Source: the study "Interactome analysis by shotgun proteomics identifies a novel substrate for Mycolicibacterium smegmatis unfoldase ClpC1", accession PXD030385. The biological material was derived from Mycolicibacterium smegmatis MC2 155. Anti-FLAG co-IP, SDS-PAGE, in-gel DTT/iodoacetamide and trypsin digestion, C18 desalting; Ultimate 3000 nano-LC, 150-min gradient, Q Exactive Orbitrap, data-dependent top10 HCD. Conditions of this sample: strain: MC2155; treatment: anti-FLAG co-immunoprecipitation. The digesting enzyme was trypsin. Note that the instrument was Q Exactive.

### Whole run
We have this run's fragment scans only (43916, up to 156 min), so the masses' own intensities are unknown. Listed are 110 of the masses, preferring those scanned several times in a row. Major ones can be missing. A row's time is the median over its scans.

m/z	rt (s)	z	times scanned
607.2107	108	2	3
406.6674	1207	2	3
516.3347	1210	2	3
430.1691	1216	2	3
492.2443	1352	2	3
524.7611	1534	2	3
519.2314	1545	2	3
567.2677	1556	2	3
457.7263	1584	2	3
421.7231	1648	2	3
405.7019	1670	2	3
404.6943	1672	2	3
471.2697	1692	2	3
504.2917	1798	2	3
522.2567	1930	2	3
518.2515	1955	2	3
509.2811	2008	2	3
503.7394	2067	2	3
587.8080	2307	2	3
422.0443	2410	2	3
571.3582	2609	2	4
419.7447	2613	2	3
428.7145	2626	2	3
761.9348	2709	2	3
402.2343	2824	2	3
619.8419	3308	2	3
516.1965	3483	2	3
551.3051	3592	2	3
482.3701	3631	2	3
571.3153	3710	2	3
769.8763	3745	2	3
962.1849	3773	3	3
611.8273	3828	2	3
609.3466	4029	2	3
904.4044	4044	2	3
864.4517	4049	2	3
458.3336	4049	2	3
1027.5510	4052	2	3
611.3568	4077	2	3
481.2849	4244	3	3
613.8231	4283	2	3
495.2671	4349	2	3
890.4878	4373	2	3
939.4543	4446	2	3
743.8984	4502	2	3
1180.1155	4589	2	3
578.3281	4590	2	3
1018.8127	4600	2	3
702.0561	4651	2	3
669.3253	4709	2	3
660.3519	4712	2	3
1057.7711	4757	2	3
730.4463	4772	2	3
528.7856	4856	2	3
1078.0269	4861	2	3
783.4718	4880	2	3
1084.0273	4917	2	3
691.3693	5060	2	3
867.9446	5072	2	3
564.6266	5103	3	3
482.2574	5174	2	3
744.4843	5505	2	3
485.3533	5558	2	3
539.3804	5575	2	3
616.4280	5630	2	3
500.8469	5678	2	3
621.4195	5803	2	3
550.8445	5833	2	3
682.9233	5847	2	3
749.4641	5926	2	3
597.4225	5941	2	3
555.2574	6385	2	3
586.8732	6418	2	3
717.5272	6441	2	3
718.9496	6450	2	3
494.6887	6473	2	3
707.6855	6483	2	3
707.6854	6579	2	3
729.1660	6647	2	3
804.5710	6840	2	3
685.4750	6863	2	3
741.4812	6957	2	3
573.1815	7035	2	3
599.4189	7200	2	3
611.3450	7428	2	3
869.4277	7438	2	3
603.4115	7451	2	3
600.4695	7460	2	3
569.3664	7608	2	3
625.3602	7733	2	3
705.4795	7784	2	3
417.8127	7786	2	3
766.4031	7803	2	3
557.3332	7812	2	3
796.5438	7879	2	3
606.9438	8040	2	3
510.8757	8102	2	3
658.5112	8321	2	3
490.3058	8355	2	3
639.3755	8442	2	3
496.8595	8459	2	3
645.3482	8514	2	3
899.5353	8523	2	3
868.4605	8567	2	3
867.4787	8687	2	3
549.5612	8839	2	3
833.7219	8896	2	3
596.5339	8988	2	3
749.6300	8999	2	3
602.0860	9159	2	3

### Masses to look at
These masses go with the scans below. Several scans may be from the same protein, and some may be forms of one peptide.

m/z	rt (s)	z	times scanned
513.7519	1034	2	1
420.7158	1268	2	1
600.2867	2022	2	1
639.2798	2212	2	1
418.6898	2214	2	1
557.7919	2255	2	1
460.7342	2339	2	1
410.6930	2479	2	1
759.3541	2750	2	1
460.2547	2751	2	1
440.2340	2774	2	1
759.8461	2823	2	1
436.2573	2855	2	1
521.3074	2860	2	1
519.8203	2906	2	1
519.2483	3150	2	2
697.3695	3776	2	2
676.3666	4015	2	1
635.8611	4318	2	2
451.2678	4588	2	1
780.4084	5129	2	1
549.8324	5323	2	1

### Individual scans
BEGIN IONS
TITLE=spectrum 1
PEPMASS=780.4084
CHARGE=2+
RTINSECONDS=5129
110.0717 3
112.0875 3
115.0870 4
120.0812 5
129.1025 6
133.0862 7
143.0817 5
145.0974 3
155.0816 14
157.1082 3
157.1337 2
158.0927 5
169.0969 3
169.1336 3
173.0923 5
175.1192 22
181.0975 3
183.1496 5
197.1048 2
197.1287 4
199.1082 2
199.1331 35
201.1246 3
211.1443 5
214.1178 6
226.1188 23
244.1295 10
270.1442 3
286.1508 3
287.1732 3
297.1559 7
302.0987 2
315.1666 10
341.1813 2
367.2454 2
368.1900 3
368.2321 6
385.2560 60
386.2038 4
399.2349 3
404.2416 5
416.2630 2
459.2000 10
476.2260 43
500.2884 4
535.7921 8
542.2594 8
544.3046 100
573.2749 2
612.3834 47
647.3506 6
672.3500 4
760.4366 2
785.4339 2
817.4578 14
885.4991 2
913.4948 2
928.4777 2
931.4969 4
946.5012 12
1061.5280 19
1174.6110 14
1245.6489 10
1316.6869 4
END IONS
First choice: ATAAALDEGLFDPLR, very strong
From: TobH protein (MSMEG_1835, A0QTG7)
Fragment ions: [(112.09, "imm R-NH3"), (115.09, "internal-AA-CO"), (120.08, "imm F"), (143.08, "internal-AA"), (145.10, "a2"), (155.08, "b2-H2O"), (157.11, "y1-H2O"), (158.09, "y1-NH3"), (173.09, "b2"), (175.12, "y1"), (183.15, "internal-PL-CO"), (211.14, "internal-PL"), (214.12, "internal-AAA"), (226.12, "b3-H2O"), (244.13, "b3"), (287.17, "a4"), (297.16, "b4-H2O"), (302.10, "internal-DEG"), (315.17, "b4"), (367.25, "y3-H2O"), (368.19, "b5-H2O"), (368.23, "y3-NH3"), (385.26, "y3"), (386.20, "b5"), (500.29, "y4"), (647.35, "y5"), (760.44, "y6"), (817.46, "y7"), (946.50, "y8"), (1061.53, "y9"), (1174.61, "y10"), (1245.65, "y11"), (1316.69, "y12")]

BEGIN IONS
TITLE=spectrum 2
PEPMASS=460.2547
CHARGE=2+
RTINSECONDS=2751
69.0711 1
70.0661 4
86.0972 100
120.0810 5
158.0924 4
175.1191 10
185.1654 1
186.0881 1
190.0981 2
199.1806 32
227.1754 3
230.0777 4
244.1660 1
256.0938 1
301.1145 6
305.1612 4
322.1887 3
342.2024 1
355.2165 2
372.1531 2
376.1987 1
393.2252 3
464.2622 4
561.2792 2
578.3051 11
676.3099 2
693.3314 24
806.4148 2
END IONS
First choice: LIDNAAFR, very strong
From: Geranylgeranyl reductase (MSMEI_0998, I7G7T9)
Fragment ions: [(86.10, "imm L/I"), (120.08, "imm F"), (158.09, "y1-NH3"), (175.12, "y1"), (186.09, "internal-NA"), (199.18, "a2"), (227.18, "b2"), (230.08, "internal-DN"), (301.11, "internal-DNA"), (305.16, "y2-NH3"), (322.19, "y2"), (342.20, "b3"), (372.15, "internal-DNAA"), (376.20, "y3-NH3"), (393.23, "y3"), (464.26, "y4"), (561.28, "y5-NH3"), (578.31, "y5"), (676.31, "y6-NH3"), (693.33, "y6"), (806.41, "y7")]

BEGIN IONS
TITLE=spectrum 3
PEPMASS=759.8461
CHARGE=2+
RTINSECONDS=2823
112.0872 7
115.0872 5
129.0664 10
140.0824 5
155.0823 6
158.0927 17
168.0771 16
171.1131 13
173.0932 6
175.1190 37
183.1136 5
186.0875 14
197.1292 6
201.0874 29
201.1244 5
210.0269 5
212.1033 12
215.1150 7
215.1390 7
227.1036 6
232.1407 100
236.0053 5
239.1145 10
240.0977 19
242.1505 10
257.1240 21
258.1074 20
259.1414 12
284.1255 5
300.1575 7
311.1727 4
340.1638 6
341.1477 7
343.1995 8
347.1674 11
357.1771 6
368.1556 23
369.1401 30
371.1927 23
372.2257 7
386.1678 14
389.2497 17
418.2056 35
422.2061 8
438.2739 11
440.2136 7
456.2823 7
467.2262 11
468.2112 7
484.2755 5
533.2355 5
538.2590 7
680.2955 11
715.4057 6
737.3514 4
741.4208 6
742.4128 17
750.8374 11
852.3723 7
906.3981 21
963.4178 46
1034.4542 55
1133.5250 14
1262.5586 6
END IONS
First choice: QGAEVAGPEFDAN(+0.98)GR, very strong
From: Geranylgeranyl reductase (MSMEI_0998, I7G7T9)
Fragment ions: [(112.09, "imm R-NH3"), (129.07, "internal-GA"), (155.08, "internal-GP"), (158.09, "a2"), (168.08, "b2-H2O"), (171.11, "internal-VA"), (173.09, "internal-AE-CO"), (175.12, "y1"), (186.09, "b2"), (201.09, "internal-AE"), (215.12, "y2-NH3"), (227.10, "internal-PE"), (232.14, "y2"), (239.11, "b3-H2O"), (240.10, "b3-NH3"), (257.12, "b3"), (258.11, "internal-GAE"), (284.13, "internal-GPE"), (300.16, "internal-AEV"), (347.17, "y3"), (357.18, "internal-GAEV"), (368.16, "b4-H2O"), (369.14, "b4-NH3"), (371.19, "internal-AEVA"), (386.17, "b4"), (418.21, "y4"), (467.23, "b5-H2O"), (468.21, "b5-NH3"), (533.24, "y5"), (538.26, "b6-H2O"), (680.30, "y6"), (750.84, "p-H2O++"), (906.40, "y8"), (963.42, "y9"), (1034.45, "y10"), (1133.53, "y11"), (1262.56, "y12")]

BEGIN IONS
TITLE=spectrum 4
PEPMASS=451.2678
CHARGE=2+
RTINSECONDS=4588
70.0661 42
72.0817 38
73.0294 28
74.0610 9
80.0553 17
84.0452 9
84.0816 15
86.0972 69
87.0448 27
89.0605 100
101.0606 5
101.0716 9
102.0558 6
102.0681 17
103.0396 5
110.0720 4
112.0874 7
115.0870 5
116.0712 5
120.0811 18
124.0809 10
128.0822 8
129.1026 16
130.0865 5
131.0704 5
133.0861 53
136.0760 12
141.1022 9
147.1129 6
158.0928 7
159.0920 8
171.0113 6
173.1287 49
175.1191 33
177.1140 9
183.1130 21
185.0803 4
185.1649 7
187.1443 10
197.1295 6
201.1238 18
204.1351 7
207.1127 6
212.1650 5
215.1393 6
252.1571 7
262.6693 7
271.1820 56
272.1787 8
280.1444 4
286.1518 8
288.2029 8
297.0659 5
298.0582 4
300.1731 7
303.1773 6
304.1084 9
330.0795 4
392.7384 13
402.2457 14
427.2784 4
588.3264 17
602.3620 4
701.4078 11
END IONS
First choice: TVIWVAGR, very strong
From: TobH protein (MSMEG_1835, A0QTG7)
Fragment ions: [(72.08, "imm V"), (74.06, "a1"), (86.10, "imm L/I"), (112.09, "imm R-NH3"), (158.09, "y1-NH3"), (159.09, "imm W"), (173.13, "a2"), (175.12, "y1"), (183.11, "b2-H2O"), (201.12, "b2"), (286.15, "y3-NH3"), (303.18, "y3"), (402.25, "y4"), (588.33, "y5"), (701.41, "y6")]

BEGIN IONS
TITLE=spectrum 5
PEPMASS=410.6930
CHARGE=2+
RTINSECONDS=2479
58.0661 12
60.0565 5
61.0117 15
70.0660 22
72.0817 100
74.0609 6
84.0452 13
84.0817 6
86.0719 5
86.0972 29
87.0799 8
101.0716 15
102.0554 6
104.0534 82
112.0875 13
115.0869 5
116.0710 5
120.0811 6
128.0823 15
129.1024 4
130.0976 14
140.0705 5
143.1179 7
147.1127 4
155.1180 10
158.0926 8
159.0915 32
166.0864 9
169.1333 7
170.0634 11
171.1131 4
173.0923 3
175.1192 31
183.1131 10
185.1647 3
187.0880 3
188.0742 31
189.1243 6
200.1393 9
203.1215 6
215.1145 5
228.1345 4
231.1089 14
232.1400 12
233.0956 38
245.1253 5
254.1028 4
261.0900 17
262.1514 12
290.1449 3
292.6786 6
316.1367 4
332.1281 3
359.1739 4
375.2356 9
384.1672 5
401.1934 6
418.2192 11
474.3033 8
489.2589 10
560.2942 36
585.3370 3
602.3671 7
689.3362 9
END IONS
First choice: MEAAWGR, very strong
From: Geranylgeranyl reductase (MSMEI_0998, I7G7T9)
Fragment ions: [(84.05, "imm E-H2O"), (102.06, "imm E"), (104.05, "imm M"), (112.09, "imm R-NH3"), (158.09, "y1-NH3"), (159.09, "imm W"), (175.12, "y1"), (215.11, "y2-NH3"), (232.14, "y2"), (233.10, "a2"), (261.09, "b2"), (332.13, "b3"), (401.19, "y3-NH3"), (418.22, "y3"), (489.26, "y4"), (560.29, "y5"), (689.34, "y6")]

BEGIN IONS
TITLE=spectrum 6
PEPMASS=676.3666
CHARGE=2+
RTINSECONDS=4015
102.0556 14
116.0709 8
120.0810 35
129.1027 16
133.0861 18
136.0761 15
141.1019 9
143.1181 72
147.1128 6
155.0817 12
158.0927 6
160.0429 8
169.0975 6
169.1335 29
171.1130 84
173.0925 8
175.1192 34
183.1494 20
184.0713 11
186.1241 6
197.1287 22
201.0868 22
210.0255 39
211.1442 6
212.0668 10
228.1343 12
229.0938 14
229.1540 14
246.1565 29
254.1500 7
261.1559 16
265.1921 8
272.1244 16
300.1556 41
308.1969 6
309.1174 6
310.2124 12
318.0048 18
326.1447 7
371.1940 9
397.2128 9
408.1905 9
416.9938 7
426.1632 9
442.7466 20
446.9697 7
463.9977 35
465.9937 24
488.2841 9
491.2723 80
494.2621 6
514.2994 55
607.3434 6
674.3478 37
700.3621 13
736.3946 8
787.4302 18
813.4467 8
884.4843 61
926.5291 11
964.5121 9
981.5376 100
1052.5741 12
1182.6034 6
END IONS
First choice: VAEAPPIGELEAR, very strong
From: Probable cytochrome c oxidase subunit 1 (ctaD, I7F7E6)
Fragment ions: [(102.06, "imm E"), (141.10, "internal-AP-CO"), (143.12, "a2"), (158.09, "y1-NH3"), (169.10, "internal-AP"), (171.11, "b2"), (173.09, "internal-AE-CO"), (175.12, "y1"), (183.15, "internal-PI-CO"), (201.09, "internal-AE"), (211.14, "internal-PI"), (246.16, "y2"), (272.12, "internal-AEA"), (300.16, "b3"), (308.20, "internal-PPI"), (371.19, "b4"), (442.75, "y8++"), (488.28, "y4"), (491.27, "y9++"), (494.26, "internal-PPIGE"), (607.34, "internal-PPIGEL"), (674.35, "y6"), (787.43, "y7"), (884.48, "y8"), (964.51, "y9-NH3"), (981.54, "y9"), (1052.57, "y10")]

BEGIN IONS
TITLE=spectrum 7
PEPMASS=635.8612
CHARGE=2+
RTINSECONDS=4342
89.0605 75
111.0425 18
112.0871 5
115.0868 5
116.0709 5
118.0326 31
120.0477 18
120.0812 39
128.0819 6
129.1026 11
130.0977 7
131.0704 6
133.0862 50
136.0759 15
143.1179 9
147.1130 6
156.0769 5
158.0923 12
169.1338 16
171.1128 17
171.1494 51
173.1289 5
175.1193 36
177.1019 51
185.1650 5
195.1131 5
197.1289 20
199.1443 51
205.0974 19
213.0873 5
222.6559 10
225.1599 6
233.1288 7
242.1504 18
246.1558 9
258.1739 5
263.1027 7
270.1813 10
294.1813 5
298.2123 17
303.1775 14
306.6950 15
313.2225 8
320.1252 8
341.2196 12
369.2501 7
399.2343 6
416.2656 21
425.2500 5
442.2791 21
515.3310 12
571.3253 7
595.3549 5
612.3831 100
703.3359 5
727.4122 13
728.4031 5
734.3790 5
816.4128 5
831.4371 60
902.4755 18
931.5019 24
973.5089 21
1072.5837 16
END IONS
First choice: VVVAAPYEGPLR, very strong
From: TobH protein (MSMEG_1835, A0QTG7)
Fragment ions: [(112.09, "imm R-NH3"), (136.08, "imm Y"), (158.09, "y1-NH3"), (171.15, "a2"), (175.12, "y1"), (199.14, "b2"), (242.15, "internal-VAA"), (270.18, "internal-VVA"), (298.21, "b3"), (341.22, "internal-VVAA"), (369.25, "b4"), (425.25, "y4-NH3"), (442.28, "y4"), (571.33, "y5"), (734.38, "y6"), (831.44, "y7"), (902.48, "y8"), (973.51, "y9"), (1072.58, "y10")]

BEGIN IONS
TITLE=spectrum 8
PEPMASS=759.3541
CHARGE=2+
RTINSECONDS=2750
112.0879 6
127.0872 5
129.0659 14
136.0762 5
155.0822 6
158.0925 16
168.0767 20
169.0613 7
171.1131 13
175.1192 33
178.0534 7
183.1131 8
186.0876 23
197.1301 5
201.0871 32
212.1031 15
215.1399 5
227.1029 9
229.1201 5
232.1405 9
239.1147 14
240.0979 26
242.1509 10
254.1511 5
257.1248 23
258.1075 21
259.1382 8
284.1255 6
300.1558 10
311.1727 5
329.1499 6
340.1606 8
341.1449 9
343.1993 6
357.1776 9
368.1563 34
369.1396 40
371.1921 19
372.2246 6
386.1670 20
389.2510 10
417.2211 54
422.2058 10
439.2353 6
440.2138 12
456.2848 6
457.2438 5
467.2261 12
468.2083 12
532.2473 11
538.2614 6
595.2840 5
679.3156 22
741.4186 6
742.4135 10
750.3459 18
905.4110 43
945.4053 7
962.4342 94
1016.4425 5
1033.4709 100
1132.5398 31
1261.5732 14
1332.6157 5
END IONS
Relative to scan 3, this peptide measures about 0.98 Da lighter. Recurring here: that scan's b2, b3, b4, y1 and y2. Shifted by that mass: that scan's y4 to 417.22, y5 to 532.25, y6 to 679.32, y8 to 905.41, y9 to 962.43.
First choice: QGAEVAGPEFDANGR, very strong
From: Geranylgeranyl reductase (MSMEI_0998, I7G7T9)
Fragment ions: [(112.09, "imm R-NH3"), (127.09, "internal-GP-CO"), (129.07, "internal-GA"), (155.08, "internal-GP"), (158.09, "a2"), (168.08, "b2-H2O"), (169.06, "b2-NH3"), (171.11, "internal-VA"), (175.12, "y1"), (186.09, "b2"), (201.09, "internal-AE"), (227.10, "internal-PE"), (229.12, "internal-EV"), (232.14, "y2"), (239.11, "b3-H2O"), (240.10, "b3-NH3"), (257.12, "b3"), (258.11, "internal-GAE"), (284.13, "internal-GPE"), (300.16, "internal-AEV"), (357.18, "internal-GAEV"), (368.16, "b4-H2O"), (369.14, "b4-NH3"), (371.19, "internal-AEVA"), (386.17, "b4"), (417.22, "y4"), (467.23, "b5-H2O"), (468.21, "b5-NH3"), (532.25, "y5"), (538.26, "b6-H2O"), (595.28, "b7-H2O"), (679.32, "y6"), (750.35, "p-H2O++"), (905.41, "y8"), (945.41, "y9-NH3"), (962.43, "y9"), (1016.44, "y10-NH3"), (1033.47, "y10"), (1132.54, "y11"), (1261.57, "y12"), (1332.62, "y13")]

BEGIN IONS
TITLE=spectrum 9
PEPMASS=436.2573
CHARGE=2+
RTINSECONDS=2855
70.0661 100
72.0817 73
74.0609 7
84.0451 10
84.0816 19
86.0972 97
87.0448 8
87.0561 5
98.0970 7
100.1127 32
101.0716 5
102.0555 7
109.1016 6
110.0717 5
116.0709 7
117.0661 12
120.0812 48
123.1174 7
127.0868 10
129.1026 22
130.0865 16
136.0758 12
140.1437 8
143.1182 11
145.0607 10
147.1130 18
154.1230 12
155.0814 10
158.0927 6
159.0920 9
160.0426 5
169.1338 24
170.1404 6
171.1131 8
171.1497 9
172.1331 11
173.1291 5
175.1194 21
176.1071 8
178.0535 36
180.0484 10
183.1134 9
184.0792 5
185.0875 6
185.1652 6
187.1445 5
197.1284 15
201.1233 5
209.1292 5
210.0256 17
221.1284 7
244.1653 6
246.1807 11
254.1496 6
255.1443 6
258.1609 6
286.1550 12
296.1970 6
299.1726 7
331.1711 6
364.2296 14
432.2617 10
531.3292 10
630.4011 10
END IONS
First choice: SGPVVWVK, very strong
From: Methionine synthase (metH, A0QZX6)
Fragment ions: [(70.07, "imm P"), (72.08, "imm V"), (84.08, "imm K-NH3"), (117.07, "a2"), (129.10, "y1-H2O"), (130.09, "y1-NH3"), (145.06, "b2"), (147.11, "y1"), (159.09, "imm W"), (246.18, "y2"), (254.15, "internal-GPV"), (296.20, "internal-PVV"), (364.23, "y6++"), (432.26, "y3"), (531.33, "y4"), (630.40, "y5")]

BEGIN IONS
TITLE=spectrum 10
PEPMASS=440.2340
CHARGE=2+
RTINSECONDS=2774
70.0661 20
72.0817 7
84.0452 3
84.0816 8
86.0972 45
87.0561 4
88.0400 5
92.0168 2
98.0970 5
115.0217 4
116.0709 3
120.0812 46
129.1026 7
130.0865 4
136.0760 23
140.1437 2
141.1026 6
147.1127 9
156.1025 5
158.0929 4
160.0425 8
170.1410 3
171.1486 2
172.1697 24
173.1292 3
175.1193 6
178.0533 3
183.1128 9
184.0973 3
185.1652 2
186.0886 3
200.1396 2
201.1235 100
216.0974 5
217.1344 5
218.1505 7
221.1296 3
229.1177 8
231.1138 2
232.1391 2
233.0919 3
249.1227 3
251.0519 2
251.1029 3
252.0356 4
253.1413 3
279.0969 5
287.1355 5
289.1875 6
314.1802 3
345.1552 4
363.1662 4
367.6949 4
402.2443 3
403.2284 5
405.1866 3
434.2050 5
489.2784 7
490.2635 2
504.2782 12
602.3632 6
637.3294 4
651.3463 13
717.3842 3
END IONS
First choice: DLFTNAAK, very strong
From: TobH protein (MSMEG_1835, A0QTG7)
Fragment ions: [(84.08, "imm K-NH3"), (86.10, "imm L/I"), (87.06, "imm N"), (88.04, "a1"), (120.08, "imm F"), (129.10, "y1-H2O"), (130.09, "y1-NH3"), (147.11, "y1"), (158.09, "internal-NA-CO"), (186.09, "internal-NA"), (200.14, "y2-H2O"), (201.12, "a2"), (216.10, "internal-TN"), (218.15, "y2"), (221.13, "internal-FT-CO"), (229.12, "b2"), (231.11, "internal-FT-H2O"), (249.12, "internal-FT"), (287.14, "internal-TNA"), (289.19, "y3"), (345.16, "internal-FTN-H2O"), (363.17, "internal-FTN"), (403.23, "y4"), (434.21, "internal-FTNA"), (504.28, "y5"), (651.35, "y6")]

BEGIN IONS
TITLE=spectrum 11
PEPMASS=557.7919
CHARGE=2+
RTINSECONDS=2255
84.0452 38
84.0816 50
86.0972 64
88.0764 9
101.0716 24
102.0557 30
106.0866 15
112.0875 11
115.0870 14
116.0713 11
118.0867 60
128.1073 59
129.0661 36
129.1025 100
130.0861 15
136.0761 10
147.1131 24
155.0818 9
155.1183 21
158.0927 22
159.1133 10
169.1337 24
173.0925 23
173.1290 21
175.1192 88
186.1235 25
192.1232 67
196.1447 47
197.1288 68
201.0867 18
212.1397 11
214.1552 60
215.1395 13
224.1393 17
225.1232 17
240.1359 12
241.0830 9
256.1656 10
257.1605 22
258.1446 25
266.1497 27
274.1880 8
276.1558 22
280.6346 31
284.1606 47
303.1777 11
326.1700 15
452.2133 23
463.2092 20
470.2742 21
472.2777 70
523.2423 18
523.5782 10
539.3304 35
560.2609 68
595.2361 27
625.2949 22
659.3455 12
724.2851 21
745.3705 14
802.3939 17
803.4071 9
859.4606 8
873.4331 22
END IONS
First choice: QIAGGTDPVEK, very strong
From: Nucleoside diphosphate kinase (ndk, O85501)
Fragment ions: [(84.05, "imm E-H2O"), (84.08, "imm K-NH3"), (86.10, "imm L/I"), (101.07, "a1"), (102.06, "imm E"), (129.10, "y1-H2O"), (130.09, "y1-NH3"), (147.11, "y1"), (214.16, "a2"), (224.14, "b2-H2O"), (225.12, "b2-NH3"), (258.14, "y2-H2O"), (276.16, "y2"), (326.17, "internal-PVE"), (472.28, "y4"), (625.29, "b7-H2O"), (745.37, "y7"), (802.39, "y8"), (873.43, "y9")]

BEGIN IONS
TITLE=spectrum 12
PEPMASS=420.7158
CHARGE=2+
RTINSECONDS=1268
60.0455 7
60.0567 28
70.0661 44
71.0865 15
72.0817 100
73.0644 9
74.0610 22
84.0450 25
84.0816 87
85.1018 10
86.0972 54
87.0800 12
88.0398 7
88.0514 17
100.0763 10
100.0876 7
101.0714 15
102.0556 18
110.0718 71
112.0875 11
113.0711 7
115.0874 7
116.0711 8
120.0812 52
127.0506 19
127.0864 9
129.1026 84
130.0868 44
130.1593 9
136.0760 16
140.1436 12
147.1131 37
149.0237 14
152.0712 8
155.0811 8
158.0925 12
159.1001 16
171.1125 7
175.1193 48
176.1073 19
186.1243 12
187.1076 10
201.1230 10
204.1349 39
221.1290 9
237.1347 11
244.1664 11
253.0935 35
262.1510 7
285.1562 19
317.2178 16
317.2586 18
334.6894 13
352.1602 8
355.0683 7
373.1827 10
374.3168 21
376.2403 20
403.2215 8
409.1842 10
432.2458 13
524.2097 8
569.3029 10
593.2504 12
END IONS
First choice: GDVHDIGK, very strong
From: Methionine synthase (metH, A0QZX6)
Fragment ions: [(72.08, "imm V"), (84.08, "imm K-NH3"), (86.10, "imm L/I"), (88.04, "imm D"), (110.07, "imm H"), (129.10, "y1-H2O"), (130.09, "y1-NH3"), (147.11, "y1"), (186.12, "y2-H2O"), (187.11, "y2-NH3"), (204.13, "y2"), (285.16, "y5++"), (317.22, "y3"), (334.69, "y6++"), (352.16, "internal-DVH"), (409.18, "b4"), (432.25, "y4"), (524.21, "b5"), (569.30, "y5")]

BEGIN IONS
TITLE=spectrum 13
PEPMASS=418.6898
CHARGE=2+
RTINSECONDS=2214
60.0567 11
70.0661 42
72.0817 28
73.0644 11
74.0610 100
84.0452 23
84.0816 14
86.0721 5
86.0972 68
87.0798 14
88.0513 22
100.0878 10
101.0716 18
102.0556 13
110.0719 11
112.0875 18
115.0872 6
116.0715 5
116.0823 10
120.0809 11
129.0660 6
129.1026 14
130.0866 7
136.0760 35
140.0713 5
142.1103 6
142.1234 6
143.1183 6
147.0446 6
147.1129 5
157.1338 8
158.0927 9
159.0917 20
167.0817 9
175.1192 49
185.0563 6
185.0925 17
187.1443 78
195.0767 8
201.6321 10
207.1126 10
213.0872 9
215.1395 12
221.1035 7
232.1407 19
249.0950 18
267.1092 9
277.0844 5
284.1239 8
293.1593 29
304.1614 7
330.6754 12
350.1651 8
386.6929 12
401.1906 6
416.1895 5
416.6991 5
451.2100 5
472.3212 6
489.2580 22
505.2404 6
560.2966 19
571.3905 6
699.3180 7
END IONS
Relative to scan 5, this peptide measures about 15.99 Da heavier. The peaks in common include scan 5's y1, y2, y4 and y5. Moved by the same mass: that scan's b2 to 277.08.
First choice: M(+15.99)EAAWGR, very strong
From: Geranylgeranyl reductase (MSMEI_0998, I7G7T9)
Fragment ions: [(84.05, "imm E-H2O"), (102.06, "imm E"), (112.09, "imm R-NH3"), (158.09, "y1-NH3"), (159.09, "imm W"), (175.12, "y1"), (213.09, "b2-CH4SO"), (232.14, "y2"), (277.08, "b2"), (284.12, "b3-CH4SO"), (386.69, "p-CH4SO++"), (401.19, "y3-NH3"), (489.26, "y4"), (560.30, "y5")]

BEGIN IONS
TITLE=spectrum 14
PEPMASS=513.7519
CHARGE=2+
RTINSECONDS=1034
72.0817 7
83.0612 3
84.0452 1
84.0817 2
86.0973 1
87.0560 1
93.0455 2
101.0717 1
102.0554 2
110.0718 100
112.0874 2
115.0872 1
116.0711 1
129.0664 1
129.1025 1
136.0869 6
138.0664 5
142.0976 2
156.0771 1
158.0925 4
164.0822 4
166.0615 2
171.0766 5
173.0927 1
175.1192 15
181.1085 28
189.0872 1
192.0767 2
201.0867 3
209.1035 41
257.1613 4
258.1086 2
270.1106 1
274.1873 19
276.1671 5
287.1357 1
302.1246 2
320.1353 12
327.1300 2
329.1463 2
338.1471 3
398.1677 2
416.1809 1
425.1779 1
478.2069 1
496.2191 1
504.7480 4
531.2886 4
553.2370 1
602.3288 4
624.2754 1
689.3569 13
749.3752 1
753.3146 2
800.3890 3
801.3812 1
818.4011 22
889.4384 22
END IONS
First choice: HAESAGAEVR, very strong
From: Geranylgeranyl reductase (MSMEI_0998, I7G7T9)
Fragment ions: [(72.08, "imm V"), (84.05, "imm E-H2O"), (101.07, "internal-AG-CO"), (102.06, "imm E"), (110.07, "imm H"), (112.09, "imm R-NH3"), (129.07, "internal-AG"), (158.09, "y1-NH3"), (173.09, "internal-AE-CO"), (175.12, "y1"), (181.11, "a2"), (201.09, "internal-AE"), (209.10, "b2"), (257.16, "y2-NH3"), (258.11, "internal-GAE"), (274.19, "y2"), (287.14, "internal-SAGA"), (320.14, "b3-H2O"), (329.15, "internal-AGAE"), (338.15, "b3"), (425.18, "b4"), (478.21, "b5-H2O"), (496.22, "b5"), (504.75, "p-H2O++"), (531.29, "y5"), (553.24, "b6"), (602.33, "y6"), (624.28, "b7"), (689.36, "y7"), (753.31, "b8"), (800.39, "y8-H2O"), (801.38, "y8-NH3"), (818.40, "y8"), (889.44, "y9")]

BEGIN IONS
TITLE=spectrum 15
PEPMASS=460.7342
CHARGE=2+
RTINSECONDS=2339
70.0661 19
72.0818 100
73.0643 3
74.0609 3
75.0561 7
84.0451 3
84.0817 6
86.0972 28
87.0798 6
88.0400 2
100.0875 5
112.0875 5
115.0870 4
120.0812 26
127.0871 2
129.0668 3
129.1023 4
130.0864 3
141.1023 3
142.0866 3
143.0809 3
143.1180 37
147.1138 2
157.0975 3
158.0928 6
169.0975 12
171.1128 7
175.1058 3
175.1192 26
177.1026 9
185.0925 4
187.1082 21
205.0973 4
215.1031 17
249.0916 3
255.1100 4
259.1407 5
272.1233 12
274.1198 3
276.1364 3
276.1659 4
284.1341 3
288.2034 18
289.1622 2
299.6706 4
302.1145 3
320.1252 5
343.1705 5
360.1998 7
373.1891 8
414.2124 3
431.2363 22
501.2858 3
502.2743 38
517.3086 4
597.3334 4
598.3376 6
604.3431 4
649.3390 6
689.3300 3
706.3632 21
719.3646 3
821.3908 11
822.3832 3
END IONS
First choice: VDGFAAANR, very strong
From: Enhanced intracellular survival protein (MSMEG_3513, A0QY29)
Fragment ions: [(72.08, "imm V"), (88.04, "imm D"), (112.09, "imm R-NH3"), (115.09, "internal-AA-CO"), (120.08, "imm F"), (143.08, "internal-AA"), (158.09, "y1-NH3"), (175.12, "y1"), (177.10, "internal-GF-CO"), (187.11, "a2"), (205.10, "internal-GF"), (215.10, "b2"), (272.12, "b3"), (276.14, "internal-GFA"), (289.16, "y2"), (320.13, "internal-DGF"), (343.17, "y3-NH3"), (360.20, "y3"), (414.21, "y4-NH3"), (431.24, "y4"), (502.27, "y5"), (649.34, "y6"), (706.36, "y7"), (821.39, "y8")]

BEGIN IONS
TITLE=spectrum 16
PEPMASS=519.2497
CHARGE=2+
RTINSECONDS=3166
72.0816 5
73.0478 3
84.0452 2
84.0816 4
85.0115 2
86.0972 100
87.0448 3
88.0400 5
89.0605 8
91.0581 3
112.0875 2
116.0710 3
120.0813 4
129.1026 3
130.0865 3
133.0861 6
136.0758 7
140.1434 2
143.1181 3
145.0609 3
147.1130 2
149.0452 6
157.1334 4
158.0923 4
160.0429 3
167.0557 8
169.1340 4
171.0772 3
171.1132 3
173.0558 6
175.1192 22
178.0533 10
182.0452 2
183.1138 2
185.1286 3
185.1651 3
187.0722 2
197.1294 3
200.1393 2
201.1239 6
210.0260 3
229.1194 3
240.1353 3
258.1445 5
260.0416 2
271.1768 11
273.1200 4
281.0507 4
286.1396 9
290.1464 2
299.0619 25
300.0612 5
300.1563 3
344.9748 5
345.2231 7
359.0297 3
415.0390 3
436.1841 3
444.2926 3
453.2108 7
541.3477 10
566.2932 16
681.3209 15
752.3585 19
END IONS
First choice: DGLADIYDR, very strong
From: Enhanced intracellular survival protein (MSMEG_3513, A0QY29)
Fragment ions: [(86.10, "imm L/I"), (88.04, "a1"), (112.09, "imm R-NH3"), (136.08, "imm Y"), (143.12, "internal-GL-CO"), (145.06, "a2"), (157.13, "internal-LA-CO"), (158.09, "y1-NH3"), (171.11, "internal-GL"), (173.06, "b2"), (175.12, "y1"), (185.13, "internal-LA"), (187.07, "internal-AD"), (201.12, "internal-DI-CO"), (229.12, "internal-DI"), (258.14, "a3"), (273.12, "y2-NH3"), (286.14, "b3"), (290.15, "y2"), (300.16, "internal-LAD"), (436.18, "y3-NH3"), (453.21, "y3"), (566.29, "y4"), (681.32, "y5"), (752.36, "y6")]

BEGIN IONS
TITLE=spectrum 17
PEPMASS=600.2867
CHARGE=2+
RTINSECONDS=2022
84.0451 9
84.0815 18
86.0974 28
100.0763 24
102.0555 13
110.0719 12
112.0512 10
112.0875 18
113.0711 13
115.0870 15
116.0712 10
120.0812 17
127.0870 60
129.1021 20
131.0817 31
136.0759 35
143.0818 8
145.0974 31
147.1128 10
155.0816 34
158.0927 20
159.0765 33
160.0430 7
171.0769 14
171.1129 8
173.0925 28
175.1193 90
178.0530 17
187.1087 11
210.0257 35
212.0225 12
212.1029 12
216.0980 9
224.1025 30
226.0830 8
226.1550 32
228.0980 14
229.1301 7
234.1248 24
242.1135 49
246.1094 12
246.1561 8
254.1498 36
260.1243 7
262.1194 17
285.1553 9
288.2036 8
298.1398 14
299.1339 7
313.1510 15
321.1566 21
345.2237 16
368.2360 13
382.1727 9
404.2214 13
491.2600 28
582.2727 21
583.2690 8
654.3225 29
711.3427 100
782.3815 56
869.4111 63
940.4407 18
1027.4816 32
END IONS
First choice: ATSASAGYSSAAR, very strong
From: Uncharacterized protein (MSMEI_0215, I7G1D9)
Fragment ions: [(112.09, "imm R-NH3"), (115.09, "internal-AA-CO"), (131.08, "internal-SA-CO"), (136.08, "imm Y"), (143.08, "internal-AA"), (145.10, "a2"), (155.08, "b2-H2O"), (158.09, "y1-NH3"), (159.08, "internal-SA"), (173.09, "b2"), (175.12, "y1"), (216.10, "internal-SAG"), (228.10, "internal-SAS-H2O"), (229.13, "y2-NH3"), (242.11, "b3-H2O"), (246.11, "internal-SAS"), (246.16, "y2"), (260.12, "b3"), (313.15, "b4-H2O"), (404.22, "y4"), (491.26, "y5"), (654.32, "y6"), (711.34, "y7"), (782.38, "y8"), (869.41, "y9"), (940.44, "y10"), (1027.48, "y11")]

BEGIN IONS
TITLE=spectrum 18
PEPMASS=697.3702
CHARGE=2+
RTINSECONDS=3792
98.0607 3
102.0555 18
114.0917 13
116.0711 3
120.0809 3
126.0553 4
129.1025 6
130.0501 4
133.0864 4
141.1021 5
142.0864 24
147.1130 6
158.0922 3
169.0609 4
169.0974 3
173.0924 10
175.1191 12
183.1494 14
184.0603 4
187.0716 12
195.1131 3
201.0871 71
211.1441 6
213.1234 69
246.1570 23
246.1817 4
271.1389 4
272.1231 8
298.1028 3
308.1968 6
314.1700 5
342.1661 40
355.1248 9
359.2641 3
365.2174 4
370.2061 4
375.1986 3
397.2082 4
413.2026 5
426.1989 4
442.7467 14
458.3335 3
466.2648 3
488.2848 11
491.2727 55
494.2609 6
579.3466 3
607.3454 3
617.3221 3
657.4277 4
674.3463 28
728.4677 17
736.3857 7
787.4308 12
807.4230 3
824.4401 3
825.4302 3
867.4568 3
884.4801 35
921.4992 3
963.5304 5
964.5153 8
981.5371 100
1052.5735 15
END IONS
Relative to scan 6, the neutral mass is about 42.01 Da heavier. Recurring here: that scan's y4, y6, y7, y8, y8++, y9, y9++ and y10. Shifted by that mass: that scan's b2 to 213.12, b3 to 342.17, b4 to 413.20.
First choice: (+42.01)-VAEAPPIGELEAR, very strong
From: Probable cytochrome c oxidase subunit 1 (ctaD, I7F7E6)
Fragment ions: [(102.06, "imm E"), (114.09, "a1"), (141.10, "internal-AP-CO"), (142.09, "b1"), (158.09, "y1-NH3"), (169.06, "internal-GE-H2O"), (169.10, "internal-AP"), (173.09, "internal-AE-CO"), (175.12, "y1"), (183.15, "internal-PI-CO"), (187.07, "internal-GE"), (195.11, "b2-H2O"), (201.09, "internal-AE"), (211.14, "internal-PI"), (213.12, "b2"), (246.16, "y2"), (272.12, "internal-AEA"), (308.20, "internal-PPI"), (314.17, "a3"), (342.17, "b3"), (365.22, "internal-PPIG"), (375.20, "y3"), (397.21, "internal-PIGE"), (413.20, "b4"), (442.75, "y8++"), (488.28, "y4"), (491.27, "y9++"), (494.26, "internal-PPIGE"), (607.35, "internal-PPIGEL"), (617.32, "y5"), (674.35, "y6"), (787.43, "y7"), (867.46, "y8-NH3"), (884.48, "y8"), (963.53, "y9-H2O"), (964.52, "y9-NH3"), (981.54, "y9"), (1052.57, "y10")]

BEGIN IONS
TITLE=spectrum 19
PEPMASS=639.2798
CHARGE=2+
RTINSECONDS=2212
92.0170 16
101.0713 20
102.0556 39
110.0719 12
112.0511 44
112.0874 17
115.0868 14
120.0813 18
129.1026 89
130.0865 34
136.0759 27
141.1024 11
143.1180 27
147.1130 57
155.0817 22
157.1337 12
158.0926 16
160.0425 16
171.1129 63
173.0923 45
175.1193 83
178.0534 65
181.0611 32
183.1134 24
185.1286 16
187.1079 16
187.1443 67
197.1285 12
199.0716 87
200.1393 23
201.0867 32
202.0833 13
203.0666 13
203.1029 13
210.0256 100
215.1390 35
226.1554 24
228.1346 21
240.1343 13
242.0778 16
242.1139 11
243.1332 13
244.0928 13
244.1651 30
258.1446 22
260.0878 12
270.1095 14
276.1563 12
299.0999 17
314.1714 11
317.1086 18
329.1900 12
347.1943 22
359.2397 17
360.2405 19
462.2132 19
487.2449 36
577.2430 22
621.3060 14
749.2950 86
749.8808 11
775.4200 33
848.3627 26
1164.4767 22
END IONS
First choice: LGGSDVGDDDAEK, very strong
From: Protein translocase subunit SecA 2 (secA2, A0QYG9)
Fragment ions: [(102.06, "imm E"), (129.10, "y1-H2O"), (130.09, "y1-NH3"), (143.12, "a2"), (147.11, "y1"), (171.11, "b2"), (200.14, "a3"), (202.08, "internal-GGS"), (228.13, "b3"), (242.08, "internal-GSD-H2O"), (258.14, "y2-H2O"), (260.09, "internal-GSD"), (276.16, "y2"), (317.11, "internal-GGSD"), (347.19, "y3"), (462.21, "y4"), (577.24, "y5"), (749.30, "y7"), (848.36, "y8"), (1164.48, "y12")]

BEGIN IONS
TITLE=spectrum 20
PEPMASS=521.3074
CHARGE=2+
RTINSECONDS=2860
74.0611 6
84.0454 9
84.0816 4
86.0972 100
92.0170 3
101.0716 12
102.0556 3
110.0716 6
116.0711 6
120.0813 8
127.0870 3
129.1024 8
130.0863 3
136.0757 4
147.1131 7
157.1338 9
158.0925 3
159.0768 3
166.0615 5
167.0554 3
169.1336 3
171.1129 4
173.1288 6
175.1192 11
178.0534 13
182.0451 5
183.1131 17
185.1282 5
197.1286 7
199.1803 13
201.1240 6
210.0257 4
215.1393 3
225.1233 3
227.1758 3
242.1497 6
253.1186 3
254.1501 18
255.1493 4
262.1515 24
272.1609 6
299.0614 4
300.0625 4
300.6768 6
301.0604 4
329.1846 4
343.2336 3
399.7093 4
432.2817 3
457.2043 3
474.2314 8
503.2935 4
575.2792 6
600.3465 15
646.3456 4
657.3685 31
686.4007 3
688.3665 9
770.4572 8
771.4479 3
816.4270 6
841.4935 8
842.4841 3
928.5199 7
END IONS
First choice: TIGWRRPR, strong
From: Aldehyde dehydrogenase (NAD) family protein (MSMEG_2238, A0QUK2)
Fragment ions: [(74.06, "a1"), (86.10, "imm L/I"), (158.09, "y1-NH3"), (175.12, "y1"), (197.13, "b2-H2O"), (215.14, "b2"), (254.15, "b3-H2O"), (255.15, "y2-NH3"), (272.16, "b3"), (770.46, "b6")]

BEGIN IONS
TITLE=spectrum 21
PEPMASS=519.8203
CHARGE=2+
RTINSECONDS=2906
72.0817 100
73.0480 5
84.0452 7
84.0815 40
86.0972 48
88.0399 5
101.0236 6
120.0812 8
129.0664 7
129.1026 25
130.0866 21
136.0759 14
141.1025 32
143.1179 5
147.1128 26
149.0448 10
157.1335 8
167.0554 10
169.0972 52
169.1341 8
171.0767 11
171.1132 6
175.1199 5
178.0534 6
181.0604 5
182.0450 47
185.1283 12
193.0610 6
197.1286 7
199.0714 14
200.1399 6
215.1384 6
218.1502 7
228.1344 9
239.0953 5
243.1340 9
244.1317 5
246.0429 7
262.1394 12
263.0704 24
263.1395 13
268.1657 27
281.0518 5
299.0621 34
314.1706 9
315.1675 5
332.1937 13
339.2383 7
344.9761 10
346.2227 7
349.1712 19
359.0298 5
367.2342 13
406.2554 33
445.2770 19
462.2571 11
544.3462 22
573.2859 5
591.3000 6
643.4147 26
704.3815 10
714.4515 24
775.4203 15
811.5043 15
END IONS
First choice: AGVPAVVLNAK, very strong
From: Protein translocase subunit SecA 2 (secA2, A0QYG9)
Fragment ions: [(72.08, "imm V"), (84.08, "imm K-NH3"), (86.10, "imm L/I"), (129.07, "b2"), (129.10, "y1-H2O"), (130.09, "y1-NH3"), (147.11, "y1"), (200.14, "a3"), (218.15, "y2"), (228.13, "b3"), (268.17, "internal-VPA"), (315.17, "y3-NH3"), (332.19, "y3"), (367.23, "internal-VPAV"), (406.26, "y8++"), (445.28, "y4"), (544.35, "y5"), (643.41, "y6"), (714.45, "y7"), (811.50, "y8")]
Likely co-fragmented peptide: DM(+15.99)ALELSDK [z=2] - y2 262.14, b2 263.07, y3 349.17, y4 462.26, y5 591.30, y6 704.38, y7 775.42

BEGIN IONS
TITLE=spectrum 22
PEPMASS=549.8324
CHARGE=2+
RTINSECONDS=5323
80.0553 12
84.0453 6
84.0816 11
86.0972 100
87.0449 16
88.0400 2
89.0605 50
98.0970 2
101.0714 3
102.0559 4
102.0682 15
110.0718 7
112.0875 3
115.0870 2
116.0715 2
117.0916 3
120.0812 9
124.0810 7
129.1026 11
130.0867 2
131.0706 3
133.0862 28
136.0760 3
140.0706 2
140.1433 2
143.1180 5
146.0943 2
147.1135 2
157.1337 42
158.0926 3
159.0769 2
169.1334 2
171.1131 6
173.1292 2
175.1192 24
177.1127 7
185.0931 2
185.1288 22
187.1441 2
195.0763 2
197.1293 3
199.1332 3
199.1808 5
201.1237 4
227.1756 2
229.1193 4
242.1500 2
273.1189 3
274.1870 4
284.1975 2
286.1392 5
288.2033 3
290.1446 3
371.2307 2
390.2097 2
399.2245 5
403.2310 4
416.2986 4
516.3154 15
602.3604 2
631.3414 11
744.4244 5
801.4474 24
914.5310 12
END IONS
First choice: ALLGLDLIDR, very strong
From: Enhanced intracellular survival protein (MSMEG_3513, A0QY29)
Fragment ions: [(86.10, "imm L/I"), (88.04, "imm D"), (112.09, "imm R-NH3"), (143.12, "internal-LG-CO"), (157.13, "a2"), (158.09, "y1-NH3"), (171.11, "internal-LG"), (175.12, "y1"), (185.13, "b2"), (199.18, "internal-LL-CO"), (201.12, "internal-LD-CO"), (227.18, "internal-LL"), (229.12, "internal-LD"), (273.12, "y2-NH3"), (284.20, "internal-LLG"), (286.14, "internal-GLD"), (290.14, "y2"), (399.22, "internal-LGLD"), (403.23, "y3"), (516.32, "y4"), (631.34, "y5"), (744.42, "y6"), (801.45, "y7"), (914.53, "y8")]

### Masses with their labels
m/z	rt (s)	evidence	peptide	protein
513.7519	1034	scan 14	HAESAGAEVR	Geranylgeranyl reductase (I7G7T9)
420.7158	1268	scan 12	GDVHDIGK	metH
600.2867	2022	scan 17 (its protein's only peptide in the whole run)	ATSASAGYSSAAR	Uncharacterized protein (I7G1D9) (rests on one peptide)
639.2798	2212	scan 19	LGGSDVGDDDAEK	secA2
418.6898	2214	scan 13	M(+15.99)EAAWGR	Geranylgeranyl reductase (I7G7T9)
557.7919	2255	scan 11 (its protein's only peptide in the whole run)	QIAGGTDPVEK	ndk (rests on one peptide)
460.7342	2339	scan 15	VDGFAAANR	Enhanced intracellular survival protein (A0QY29)
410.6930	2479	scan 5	MEAAWGR	Geranylgeranyl reductase (I7G7T9)
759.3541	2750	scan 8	QGAEVAGPEFDANGR	Geranylgeranyl reductase (I7G7T9)
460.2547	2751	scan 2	LIDNAAFR	Geranylgeranyl reductase (I7G7T9)
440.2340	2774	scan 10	DLFTNAAK	TobH protein (A0QTG7)
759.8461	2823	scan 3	QGAEVAGPEFDAN(+0.98)GR	Geranylgeranyl reductase (I7G7T9)
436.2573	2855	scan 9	SGPVVWVK	metH
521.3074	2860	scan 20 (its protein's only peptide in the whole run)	TIGWRRPR	Aldehyde dehydrogenase (NAD) family protein (A0QUK2) (rests on one peptide)
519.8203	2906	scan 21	AGVPAVVLNAK	secA2
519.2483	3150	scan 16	DGLADIYDR	Enhanced intracellular survival protein (A0QY29)
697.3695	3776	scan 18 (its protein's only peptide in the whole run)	(+42.01)-VAEAPPIGELEAR	ctaD (rests on one peptide)
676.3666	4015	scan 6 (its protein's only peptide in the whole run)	VAEAPPIGELEAR	ctaD (rests on one peptide)
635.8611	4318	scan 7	VVVAAPYEGPLR	TobH protein (A0QTG7)
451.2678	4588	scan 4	TVIWVAGR	TobH protein (A0QTG7)
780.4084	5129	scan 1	ATAAALDEGLFDPLR	TobH protein (A0QTG7)
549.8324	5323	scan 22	ALLGLDLIDR	Enhanced intracellular survival protein (A0QY29)

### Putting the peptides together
- Scans 1, 4, 7 and 10: 4 peptides of TobH protein (MSMEG_1835, A0QTG7). These scans cover residues 37-51, 58-65, 129-140 and 207-214 of its 360 residues.
- Scans 2, 3, 5, 8, 13 and 14: 4 peptides of Geranylgeranyl reductase (MSMEI_0998, I7G7T9). These scans cover residues 111-135, 338-344 and 368-375 of its 395 residues.
- Scans 9 and 12: 2 peptides of Methionine synthase (metH, A0QZX6). These scans cover residues 772-779 and 867-874 of its 1246 residues.
- Scans 15, 16 and 22: 3 peptides of Enhanced intracellular survival protein (MSMEG_3513, A0QY29). These scans cover residues 169-177, 253-262 and 366-374 of its 402 residues.
- Scans 19 and 21: 2 peptides of Protein translocase subunit SecA 2 (secA2, A0QYG9). These scans cover residues 461-471 and 504-516 of its 784 residues.